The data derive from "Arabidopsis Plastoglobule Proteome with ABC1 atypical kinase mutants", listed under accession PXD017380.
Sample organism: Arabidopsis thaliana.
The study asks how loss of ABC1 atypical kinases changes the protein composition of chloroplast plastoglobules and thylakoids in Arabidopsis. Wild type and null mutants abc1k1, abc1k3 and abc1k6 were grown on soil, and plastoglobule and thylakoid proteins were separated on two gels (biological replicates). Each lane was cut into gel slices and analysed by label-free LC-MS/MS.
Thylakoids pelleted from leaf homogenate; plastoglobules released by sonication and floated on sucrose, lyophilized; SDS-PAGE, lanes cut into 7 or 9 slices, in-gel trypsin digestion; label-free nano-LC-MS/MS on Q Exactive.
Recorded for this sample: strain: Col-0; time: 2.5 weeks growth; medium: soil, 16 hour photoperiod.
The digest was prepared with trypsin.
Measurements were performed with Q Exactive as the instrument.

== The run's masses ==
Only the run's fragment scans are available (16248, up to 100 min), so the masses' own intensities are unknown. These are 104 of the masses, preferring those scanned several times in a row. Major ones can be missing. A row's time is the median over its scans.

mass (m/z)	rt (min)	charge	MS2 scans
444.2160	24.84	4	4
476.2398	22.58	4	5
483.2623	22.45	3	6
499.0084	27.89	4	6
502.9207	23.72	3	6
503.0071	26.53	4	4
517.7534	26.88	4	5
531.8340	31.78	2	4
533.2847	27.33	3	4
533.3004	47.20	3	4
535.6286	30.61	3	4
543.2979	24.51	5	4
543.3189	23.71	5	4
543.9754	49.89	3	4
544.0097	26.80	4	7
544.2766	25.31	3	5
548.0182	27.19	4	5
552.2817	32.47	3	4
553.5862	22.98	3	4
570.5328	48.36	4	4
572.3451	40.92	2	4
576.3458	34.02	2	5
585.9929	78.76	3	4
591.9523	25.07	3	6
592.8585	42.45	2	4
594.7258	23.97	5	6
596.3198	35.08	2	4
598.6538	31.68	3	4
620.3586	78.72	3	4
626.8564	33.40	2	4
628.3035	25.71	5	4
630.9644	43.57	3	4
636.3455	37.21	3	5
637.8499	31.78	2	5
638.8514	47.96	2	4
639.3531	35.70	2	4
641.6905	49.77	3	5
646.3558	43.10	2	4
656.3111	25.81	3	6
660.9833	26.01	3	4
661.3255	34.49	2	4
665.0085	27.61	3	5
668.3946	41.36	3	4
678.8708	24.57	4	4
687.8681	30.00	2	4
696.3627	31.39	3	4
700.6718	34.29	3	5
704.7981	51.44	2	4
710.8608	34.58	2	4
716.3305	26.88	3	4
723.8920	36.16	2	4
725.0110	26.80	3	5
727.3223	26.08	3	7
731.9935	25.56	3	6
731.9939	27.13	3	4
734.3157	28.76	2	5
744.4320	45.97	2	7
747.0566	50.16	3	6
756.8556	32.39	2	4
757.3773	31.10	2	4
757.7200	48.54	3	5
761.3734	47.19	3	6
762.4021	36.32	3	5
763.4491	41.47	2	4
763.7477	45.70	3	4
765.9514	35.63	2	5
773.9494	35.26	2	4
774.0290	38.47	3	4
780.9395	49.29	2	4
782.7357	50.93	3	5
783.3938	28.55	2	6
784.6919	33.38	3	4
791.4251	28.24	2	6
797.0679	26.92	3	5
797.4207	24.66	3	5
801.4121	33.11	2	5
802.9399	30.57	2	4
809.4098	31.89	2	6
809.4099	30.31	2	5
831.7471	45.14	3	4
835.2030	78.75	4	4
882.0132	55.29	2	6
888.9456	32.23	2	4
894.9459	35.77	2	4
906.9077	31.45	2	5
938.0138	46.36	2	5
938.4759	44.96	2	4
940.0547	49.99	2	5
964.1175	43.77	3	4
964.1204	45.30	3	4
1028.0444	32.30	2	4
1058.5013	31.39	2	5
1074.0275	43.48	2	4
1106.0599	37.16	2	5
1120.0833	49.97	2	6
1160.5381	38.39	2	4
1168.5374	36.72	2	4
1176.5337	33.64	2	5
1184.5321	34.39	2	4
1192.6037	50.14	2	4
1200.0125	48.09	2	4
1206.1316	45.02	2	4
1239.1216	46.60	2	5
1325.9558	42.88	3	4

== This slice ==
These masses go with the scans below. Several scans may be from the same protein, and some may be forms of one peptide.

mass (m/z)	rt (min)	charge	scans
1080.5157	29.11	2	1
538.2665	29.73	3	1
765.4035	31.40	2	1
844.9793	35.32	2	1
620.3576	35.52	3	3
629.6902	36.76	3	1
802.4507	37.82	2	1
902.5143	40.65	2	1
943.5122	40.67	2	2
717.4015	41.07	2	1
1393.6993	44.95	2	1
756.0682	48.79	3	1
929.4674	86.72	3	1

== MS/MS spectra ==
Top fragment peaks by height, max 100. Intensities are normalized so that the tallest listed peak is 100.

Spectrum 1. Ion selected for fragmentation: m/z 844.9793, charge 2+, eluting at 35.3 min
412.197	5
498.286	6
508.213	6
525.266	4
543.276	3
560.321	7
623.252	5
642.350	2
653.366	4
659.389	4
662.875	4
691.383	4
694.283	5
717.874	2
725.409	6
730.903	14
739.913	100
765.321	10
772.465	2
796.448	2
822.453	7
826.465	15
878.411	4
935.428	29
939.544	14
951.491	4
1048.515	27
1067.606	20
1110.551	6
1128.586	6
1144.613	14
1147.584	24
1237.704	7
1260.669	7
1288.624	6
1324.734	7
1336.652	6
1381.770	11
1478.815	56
Ranking: {"PIPGSGLQLTNISHVR": "secure, 99%"}
From: Chloroplast stem-loop binding protein of 41 kDa a, chloroplastic (CSP41A, Q9LYA9)
Labelled peaks: y14^2 = 739.913 | y14 = 1478.815 | y9 = 1067.606 | y7 = 826.465 | y14-H2O^2 = 730.903 | y8 = 939.544 | y13 = 1381.770 | y12 = 1324.734 | y11 = 1237.704 | y6 = 725.409 | y4 = 498.286 | y13^2 = 691.383 | y12^2 = 662.875 | y15^2 = 796.448

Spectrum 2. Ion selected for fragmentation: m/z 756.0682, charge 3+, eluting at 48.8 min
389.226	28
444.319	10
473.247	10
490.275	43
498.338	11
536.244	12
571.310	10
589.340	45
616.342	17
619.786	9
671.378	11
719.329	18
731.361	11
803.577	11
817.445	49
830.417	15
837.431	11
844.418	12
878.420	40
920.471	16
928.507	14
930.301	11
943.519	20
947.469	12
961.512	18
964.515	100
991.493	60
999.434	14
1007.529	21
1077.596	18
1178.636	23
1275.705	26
Ranking: {"LFQM[Oxidation]INDLPTIFEVVTGNAK": "probable, 90%"}
From: PHD finger protein ALFIN-LIKE 7 (AL7, Q8LA16)
Labelled peaks: y9 = 964.515 | b8 = 991.493 | y8 = 817.445 | y6 = 589.340 | b7 = 878.420 | y12 = 1275.705 | y11 = 1178.636 | y10 = 1077.596 | b4 = 536.244 | y9-NH3 = 947.469 | y7-NH3 = 671.378 | y6-H2O = 571.310

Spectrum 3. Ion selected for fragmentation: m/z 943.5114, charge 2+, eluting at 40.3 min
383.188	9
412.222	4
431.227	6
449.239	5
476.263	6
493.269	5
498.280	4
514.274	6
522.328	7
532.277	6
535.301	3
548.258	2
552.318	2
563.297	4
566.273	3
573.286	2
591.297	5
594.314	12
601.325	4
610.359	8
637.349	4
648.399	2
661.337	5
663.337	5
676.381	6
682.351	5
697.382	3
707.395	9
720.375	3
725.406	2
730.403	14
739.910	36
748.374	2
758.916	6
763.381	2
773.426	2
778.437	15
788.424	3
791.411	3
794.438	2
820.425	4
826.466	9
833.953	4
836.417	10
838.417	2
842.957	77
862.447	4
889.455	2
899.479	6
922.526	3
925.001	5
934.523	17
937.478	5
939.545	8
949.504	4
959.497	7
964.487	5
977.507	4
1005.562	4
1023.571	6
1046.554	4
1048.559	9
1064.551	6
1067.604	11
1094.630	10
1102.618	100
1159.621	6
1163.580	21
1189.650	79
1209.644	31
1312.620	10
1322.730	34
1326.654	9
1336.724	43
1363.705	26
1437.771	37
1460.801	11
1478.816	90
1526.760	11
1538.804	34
Ranking: {"SLPAGHLDATTLADYLVK isolated at M+1": "secure, 99%"}
From: Argininosuccinate lyase, chloroplastic (At5g10920, Q9LEU8)
Labelled peaks: y16^2 = 842.957 | y12 = 1322.730 | y11 = 1209.644 | b14 = 1363.705 | y13^2 = 730.403 | b15 = 1526.760 | y10 = 1094.630 | y4 = 522.328 | y14^2 = 758.916 | y9 = 1023.571 | int PAGHL = 476.263 | b7 = 676.381 | b11 = 1064.551 | b12-H2O = 1159.621 | y17^2 = 899.479 | int PAGHLD = 591.297 | b14^2 = 682.351 | y16-H2O^2 = 833.953 | y9-H2O = 1005.562 | b11-H2O = 1046.554 | b6 = 563.297 | b9 = 862.447 | b16^2 = 820.425 | y5 = 637.349 | b8 = 791.411 | a6 = 535.301 | y8 = 922.526 | y15^2 = 794.438

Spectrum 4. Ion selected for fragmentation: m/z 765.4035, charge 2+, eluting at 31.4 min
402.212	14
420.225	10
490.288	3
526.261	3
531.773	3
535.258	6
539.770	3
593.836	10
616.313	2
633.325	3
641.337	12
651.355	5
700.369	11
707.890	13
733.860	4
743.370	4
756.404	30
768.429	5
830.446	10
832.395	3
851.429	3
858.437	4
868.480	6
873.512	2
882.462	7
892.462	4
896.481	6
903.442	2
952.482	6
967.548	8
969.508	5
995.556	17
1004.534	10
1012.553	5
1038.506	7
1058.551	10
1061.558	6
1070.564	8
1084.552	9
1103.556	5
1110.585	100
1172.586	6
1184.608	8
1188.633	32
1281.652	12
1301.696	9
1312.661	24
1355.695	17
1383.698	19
Ranking: {"DLDTVRPVVDW[Oxidation]AK": "probable, 90%"}
From: Chloroplast stem-loop binding protein of 41 kDa a, chloroplastic (CSP41A, Q9LYA9)
Labelled peaks: b10 = 1110.585 | precursor-H2O^2 = 756.404 | b11 = 1312.661 | b12 = 1383.698 | b9 = 995.556 | a12 = 1355.695 | y12^2 = 707.890 | b6 = 700.369 | y3 = 420.225 | y10^2 = 593.836 | y7 = 830.446 | y11 = 1301.696 | y4 = 535.258 | b8 = 896.481 | y11^2 = 651.355 | y8-NH3 = 969.508 | b5-H2O = 526.261 | y5-H2O = 616.313

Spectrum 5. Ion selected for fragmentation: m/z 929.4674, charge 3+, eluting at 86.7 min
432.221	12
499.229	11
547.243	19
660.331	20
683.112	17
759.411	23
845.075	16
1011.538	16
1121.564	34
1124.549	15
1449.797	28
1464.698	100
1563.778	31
Ranking: {"TVWGNPANVANVVGGETFDVVLDNNGK": "probable, 90%"}
From: Chloroplast stem-loop binding protein of 41 kDa a, chloroplastic (CSP41A, Q9LYA9)
Labelled peaks: y14 = 1464.698 | y15 = 1563.778 | y6 = 660.331 | y5 = 547.243 | b11 = 1124.549 | y4 = 432.221

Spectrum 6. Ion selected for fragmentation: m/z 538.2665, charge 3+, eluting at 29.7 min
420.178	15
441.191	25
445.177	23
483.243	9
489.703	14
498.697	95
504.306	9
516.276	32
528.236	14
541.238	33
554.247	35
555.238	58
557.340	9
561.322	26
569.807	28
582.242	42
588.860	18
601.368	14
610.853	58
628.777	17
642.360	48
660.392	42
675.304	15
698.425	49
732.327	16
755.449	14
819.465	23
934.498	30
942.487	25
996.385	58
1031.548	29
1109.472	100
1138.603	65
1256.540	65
Ranking: {"GSHYHPDSDLFLPK": "secure, 99%"}
From: sn-2 acyl-lipid omega-3 desaturase (ferredoxin), chloroplastic (FAD7, P46310) (or a close relative)
Labelled peaks: b10 = 1109.472 | b9^2 = 498.697 | b11 = 1256.540 | b10^2 = 555.238 | b9 = 996.385 | b5 = 582.242 | a5 = 554.247 | y9^2 = 516.276 | y8 = 934.498 | y9 = 1031.548 | y7 = 819.465 | b11^2 = 628.777 | int PDSDLF = 675.304 | int PDSDL = 528.236

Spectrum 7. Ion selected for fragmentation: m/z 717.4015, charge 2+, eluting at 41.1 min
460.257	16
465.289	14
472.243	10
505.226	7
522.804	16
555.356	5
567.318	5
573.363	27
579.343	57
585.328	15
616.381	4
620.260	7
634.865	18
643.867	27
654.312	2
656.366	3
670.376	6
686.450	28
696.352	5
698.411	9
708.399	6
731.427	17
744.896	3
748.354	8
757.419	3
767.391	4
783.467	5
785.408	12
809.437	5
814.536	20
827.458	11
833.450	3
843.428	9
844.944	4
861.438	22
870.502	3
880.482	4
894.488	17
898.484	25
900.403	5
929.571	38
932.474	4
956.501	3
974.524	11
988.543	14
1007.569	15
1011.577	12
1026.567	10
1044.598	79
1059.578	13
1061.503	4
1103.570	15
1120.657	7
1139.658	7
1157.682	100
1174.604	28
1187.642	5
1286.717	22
Ranking: {"FELDDKILEALK": "secure, 99%"}
From: Chloroplast stem-loop binding protein of 41 kDa a, chloroplastic (CSP41A, Q9LYA9)
Labelled peaks: y10 = 1157.682 | y9 = 1044.598 | y10^2 = 579.343 | y8 = 929.571 | y6 = 686.450 | b10 = 1174.604 | y11^2 = 643.867 | y5 = 573.363 | b7 = 861.438 | y11 = 1286.717 | y7 = 814.536 | y11-H2O^2 = 634.865 | y9^2 = 522.804 | b9 = 1103.570 | y8^2 = 465.289 | b8 = 974.524 | int LDDK = 472.243 | b7-H2O = 843.428 | b6 = 748.354 | b5 = 620.260 | precursor-H2O^2 = 708.399 | y5-H2O = 555.356 | a7 = 833.450

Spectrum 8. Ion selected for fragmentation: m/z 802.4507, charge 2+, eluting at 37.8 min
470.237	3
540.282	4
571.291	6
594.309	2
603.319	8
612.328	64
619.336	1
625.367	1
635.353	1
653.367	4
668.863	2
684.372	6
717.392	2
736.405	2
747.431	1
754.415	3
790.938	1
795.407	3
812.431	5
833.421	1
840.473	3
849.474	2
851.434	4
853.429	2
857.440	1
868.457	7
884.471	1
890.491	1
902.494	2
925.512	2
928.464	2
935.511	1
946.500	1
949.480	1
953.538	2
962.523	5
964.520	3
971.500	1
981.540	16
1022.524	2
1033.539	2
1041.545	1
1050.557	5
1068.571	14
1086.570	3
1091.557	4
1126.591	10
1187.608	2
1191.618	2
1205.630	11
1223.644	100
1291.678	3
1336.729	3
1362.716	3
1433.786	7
Ranking: {"AVPIPGSGLQLTNISH": "secure, 99%"}
From: Chloroplast stem-loop binding protein of 41 kDa a, chloroplastic (CSP41A, Q9LYA9)
Labelled peaks: y12 = 1223.644 | y12^2 = 612.328 | y12-H2O = 1205.630 | y11 = 1126.591 | y12-H2O^2 = 603.319 | y14 = 1433.786 | y6 = 684.372 | y5 = 571.291 | y7 = 812.431 | int PGSGLQ = 540.282 | y7-NH3 = 795.407 | y4 = 470.237 | y9-H2O = 964.520 | y13 = 1336.729 | y8 = 925.512 | y13^2 = 668.863 | y14^2 = 717.392

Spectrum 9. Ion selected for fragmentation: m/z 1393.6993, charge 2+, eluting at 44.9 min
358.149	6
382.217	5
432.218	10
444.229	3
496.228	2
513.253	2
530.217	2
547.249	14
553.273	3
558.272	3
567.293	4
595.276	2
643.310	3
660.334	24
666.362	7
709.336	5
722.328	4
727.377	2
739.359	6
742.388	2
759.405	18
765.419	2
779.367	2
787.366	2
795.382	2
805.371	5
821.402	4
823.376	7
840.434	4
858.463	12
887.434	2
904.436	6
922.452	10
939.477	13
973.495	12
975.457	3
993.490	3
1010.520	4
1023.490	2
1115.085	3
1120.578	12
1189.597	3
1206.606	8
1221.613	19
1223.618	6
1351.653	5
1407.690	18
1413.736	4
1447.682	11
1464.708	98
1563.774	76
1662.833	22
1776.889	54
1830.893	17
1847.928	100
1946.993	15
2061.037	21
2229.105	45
The same neutral mass as scan 5, in a different charge state, but 42 min earlier. Recurring here: scan 5's y4, y5, y6, y14 and y15.
Ranking: {"TVWGNPANVANVVGGETFDVVLDNNGK": "secure, 99%"}
From: Chloroplast stem-loop binding protein of 41 kDa a, chloroplastic (CSP41A, Q9LYA9)
Labelled peaks: y18 = 1847.928 | y14 = 1464.708 | y15 = 1563.774 | y17 = 1776.889 | y22 = 2229.105 | y6 = 660.334 | y16 = 1662.833 | y20 = 2061.037 | y11 = 1221.613 | y7 = 759.405 | y13 = 1407.690 | y18-NH3 = 1830.893 | y19 = 1946.993 | y5 = 547.249 | b9 = 939.477 | y9 = 973.495 | y10 = 1120.578 | y8 = 858.463 | y14-NH3 = 1447.682 | y4 = 432.218 | b9-NH3 = 922.452 | b12-NH3 = 1206.606 | b8-NH3 = 823.376 | b12 = 1223.618 | b7-NH3 = 709.336 | int PANVAN = 567.293 | b10 = 1010.520 | b5 = 558.272 | b10-NH3 = 993.490 | y22^2 = 1115.085 | y6-NH3 = 643.310 | b4 = 444.229 | y5-NH3 = 530.217 | y7-NH3 = 742.388

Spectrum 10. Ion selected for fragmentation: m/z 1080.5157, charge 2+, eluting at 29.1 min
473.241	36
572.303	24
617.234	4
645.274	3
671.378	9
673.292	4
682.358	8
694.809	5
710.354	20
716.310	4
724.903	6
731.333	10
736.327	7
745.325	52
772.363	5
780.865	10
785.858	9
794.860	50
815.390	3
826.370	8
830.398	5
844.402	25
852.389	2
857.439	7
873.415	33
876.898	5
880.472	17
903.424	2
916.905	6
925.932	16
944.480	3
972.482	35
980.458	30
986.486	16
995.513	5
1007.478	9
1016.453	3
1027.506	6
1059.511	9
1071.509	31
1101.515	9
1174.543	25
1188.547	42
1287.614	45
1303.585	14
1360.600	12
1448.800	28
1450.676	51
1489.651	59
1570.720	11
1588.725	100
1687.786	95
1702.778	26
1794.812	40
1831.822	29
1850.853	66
Ranking: {"SIKEDHYVSDEGEVVYYK": "secure, 99%"}
From: sn-2 acyl-lipid omega-3 desaturase (ferredoxin), chloroplastic (FAD7, P46310)
Labelled peaks: b14 = 1588.725 | b15 = 1687.786 | b16 = 1850.853 | b13 = 1489.651 | b13^2 = 745.325 | y12 = 1450.676 | b14^2 = 794.860 | y11 = 1287.614 | y10 = 1188.547 | y3 = 473.241 | b8 = 972.482 | b7 = 873.415 | precursor-H2O^2 = 1071.509 | y16^2 = 980.458 | y15 = 1831.822 | y14 = 1702.778 | b10 = 1174.543 | b15^2 = 844.402 | y4 = 572.303 | b6 = 710.354 | b16^2 = 925.932 | y8 = 986.486 | b11 = 1303.585 | b12 = 1360.600 | b14-H2O = 1570.720 | b14-H2O^2 = 785.858 | y5 = 671.378 | y9 = 1101.515 | b9 = 1059.511 | a6 = 682.358 | b13-H2O^2 = 736.327 | y7 = 857.439

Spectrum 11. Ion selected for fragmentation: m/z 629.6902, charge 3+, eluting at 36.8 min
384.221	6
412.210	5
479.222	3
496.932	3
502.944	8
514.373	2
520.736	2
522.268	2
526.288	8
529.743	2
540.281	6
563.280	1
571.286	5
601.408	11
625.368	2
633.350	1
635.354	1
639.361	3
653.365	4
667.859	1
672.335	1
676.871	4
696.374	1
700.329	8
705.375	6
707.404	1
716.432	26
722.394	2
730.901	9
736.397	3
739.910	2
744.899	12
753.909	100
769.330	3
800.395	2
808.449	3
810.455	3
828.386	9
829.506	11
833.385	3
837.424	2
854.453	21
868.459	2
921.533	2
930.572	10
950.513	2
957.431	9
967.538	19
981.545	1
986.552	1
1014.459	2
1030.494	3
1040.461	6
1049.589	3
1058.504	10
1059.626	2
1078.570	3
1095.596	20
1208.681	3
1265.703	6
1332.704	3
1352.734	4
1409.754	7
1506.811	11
Compared with scan 8, the neutral mass is about 283.16 Da heavier. Moved by the same mass: that scan's y5 to 854.453 (y7 here), y6 to 967.538 (y8 here), y7 to 1095.596 (y9 here), y8 to 1208.681 (y10 here), y11 to 1409.754 (y13 here).
Ranking: {"AVPIPGSGLQLTNIS[Formyl]HVR": "favoured, 80%", "something else": "outside chance, 20%"}
From: Chloroplast stem-loop binding protein of 41 kDa a, chloroplastic (CSP41A, Q9LYA9), if the peptide is right
Labelled peaks: y14^2 = 753.909 | y7 = 854.453 | y9 = 1095.596 | y8 = 967.538 | y14-H2O^2 = 744.899 | y14 = 1506.811 | y13 = 1409.754 | int PGSGLQ = 540.281 | y13^2 = 705.375 | y11 = 1265.703 | y12 = 1352.734 | y12^2 = 676.871 | y5 = 639.361 | y10 = 1208.681 | y9-NH3 = 1078.570 | y15^2 = 810.455 | y7-NH3 = 837.424 | y8-NH3 = 950.513 | y13-H2O^2 = 696.374 | y11^2 = 633.350 | y12-H2O^2 = 667.859

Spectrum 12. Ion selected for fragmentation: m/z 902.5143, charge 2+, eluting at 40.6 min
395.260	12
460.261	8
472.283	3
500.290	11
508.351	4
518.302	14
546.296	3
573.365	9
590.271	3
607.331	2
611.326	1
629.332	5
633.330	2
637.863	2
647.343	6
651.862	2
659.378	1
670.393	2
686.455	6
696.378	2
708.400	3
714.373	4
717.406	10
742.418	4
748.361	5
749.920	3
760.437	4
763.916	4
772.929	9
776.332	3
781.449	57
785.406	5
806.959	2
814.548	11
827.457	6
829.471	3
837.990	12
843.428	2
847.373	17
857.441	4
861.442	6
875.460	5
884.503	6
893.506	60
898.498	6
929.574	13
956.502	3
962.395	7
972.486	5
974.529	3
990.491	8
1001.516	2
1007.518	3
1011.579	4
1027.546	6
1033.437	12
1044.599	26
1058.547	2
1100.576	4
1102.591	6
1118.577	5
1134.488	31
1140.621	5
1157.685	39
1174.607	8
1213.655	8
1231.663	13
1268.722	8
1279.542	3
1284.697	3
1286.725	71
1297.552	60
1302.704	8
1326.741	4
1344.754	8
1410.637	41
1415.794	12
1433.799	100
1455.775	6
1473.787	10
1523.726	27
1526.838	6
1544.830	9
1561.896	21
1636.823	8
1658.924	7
Relative to scan 7, this peptide measures about 370.23 Da heavier. Shared peaks include scan 7's y5, y6, y7, y8, y9, y10 and y11. Shifted by that mass: that scan's b5 to 990.491 (b8 here), b6 to 1118.577 (b9 here), b7 to 1231.663 (b10 here), b8 to 1344.754 (b11 here), b9 to 1473.787 (b12 here).
Ranking: {"EIKFELDDKILEALK": "secure, 99%"}
From: Chloroplast stem-loop binding protein of 41 kDa a, chloroplastic (CSP41A, Q9LYA9)
Labelled peaks: y12 = 1433.799 | y11 = 1286.725 | precursor-H2O^2 = 893.506 | y13^2 = 781.449 | y10 = 1157.685 | y9 = 1044.599 | y13 = 1561.896 | b4 = 518.302 | y8 = 929.574 | b10 = 1231.663 | y14^2 = 837.990 | y12-H2O = 1415.794 | b4-H2O = 500.290 | y7 = 814.548 | y12^2 = 717.406 | b12 = 1473.787 | y5 = 573.365 | b13^2 = 772.929 | b13 = 1544.830 | b10-H2O = 1213.655 | y11-H2O = 1268.722 | b11 = 1344.754 | b8 = 990.491 | b12-H2O = 1455.775 | b13-H2O = 1526.838 | b5 = 647.343 | y6 = 686.455 | b8-H2O = 972.486 | b5-H2O = 629.332 | b7 = 875.460 | b9 = 1118.577 | b13-H2O^2 = 763.916 | b7-H2O = 857.441 | b6 = 760.437 | b6-H2O = 742.418 | b9-H2O = 1100.576 | b11-H2O = 1326.741 | y12-H2O^2 = 708.400 | b14^2 = 829.471 | b10-H2O^2 = 607.331

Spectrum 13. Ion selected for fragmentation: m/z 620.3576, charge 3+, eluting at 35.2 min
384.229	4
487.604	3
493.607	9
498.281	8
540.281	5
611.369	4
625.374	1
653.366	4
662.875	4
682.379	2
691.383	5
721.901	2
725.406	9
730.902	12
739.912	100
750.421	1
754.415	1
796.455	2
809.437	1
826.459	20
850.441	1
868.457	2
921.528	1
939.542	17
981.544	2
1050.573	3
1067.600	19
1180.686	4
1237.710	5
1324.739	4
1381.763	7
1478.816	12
Relative to scan 1, the neutral mass is about 170.11 Da heavier. The peaks in common include scan 1's y11, y12, y12^2, y13, y13^2, y14, y14^2 and y15^2.
Ranking: {"AVPIPGSGLQLTNISHVR": "secure, 99%"}
From: Chloroplast stem-loop binding protein of 41 kDa a, chloroplastic (CSP41A, Q9LYA9)
Labelled peaks: y14^2 = 739.912 | y7 = 826.459 | y9 = 1067.600 | y8 = 939.542 | y14 = 1478.816 | y14-H2O^2 = 730.902 | y6 = 725.406 | y4 = 498.281 | y13 = 1381.763 | y13^2 = 691.383 | int PGSGLQ = 540.281 | y11 = 1237.710 | y12 = 1324.739 | y5 = 611.369 | y12^2 = 662.875 | y10 = 1180.686 | y9-NH3 = 1050.573 | y15^2 = 796.455 | y13-H2O^2 = 682.379 | y7-NH3 = 809.437 | y8-H2O = 921.528

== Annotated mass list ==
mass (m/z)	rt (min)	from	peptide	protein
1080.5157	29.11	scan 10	SIKEDHYVSDEGEVVYYK	FAD7
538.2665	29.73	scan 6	GSHYHPDSDLFLPK	FAD7 (or a close relative)
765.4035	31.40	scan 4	DLDTVRPVVDW[Oxidation]AK	CSP41A
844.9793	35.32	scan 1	PIPGSGLQLTNISHVR	CSP41A
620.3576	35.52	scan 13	AVPIPGSGLQLTNISHVR	CSP41A
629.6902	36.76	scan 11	AVPIPGSGLQLTNIS[Formyl]HVR (uncertain)	CSP41A, if the peptide is right
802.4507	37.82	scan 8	AVPIPGSGLQLTNISH	CSP41A
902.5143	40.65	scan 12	EIKFELDDKILEALK	CSP41A
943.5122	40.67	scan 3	SLPAGHLDATTLADYLVK isolated at M+1	At5g10920
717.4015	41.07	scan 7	FELDDKILEALK	CSP41A
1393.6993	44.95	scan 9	TVWGNPANVANVVGGETFDVVLDNNGK	CSP41A
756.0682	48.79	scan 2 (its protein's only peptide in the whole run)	LFQM[Oxidation]INDLPTIFEVVTGNAK	AL7 (rests on one peptide)
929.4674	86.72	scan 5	TVWGNPANVANVVGGETFDVVLDNNGK	CSP41A

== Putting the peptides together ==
- Scans 1, 4, 5, 7, 8, 9, 12 and 13: 7 peptides of Chloroplast stem-loop binding protein of 41 kDa a, chloroplastic (CSP41A, Q9LYA9). These scans cover residues 141-180, 260-277 and 387-401 of its 406 residues. Scan 11 may belong here too.
- Scans 6 and 10: 2 peptides of sn-2 acyl-lipid omega-3 desaturase (ferredoxin), chloroplastic (FAD7, P46310). These scans cover residues 257-270 and 415-432 of its 446 residues. 1 of the peptides could also come from a close relative.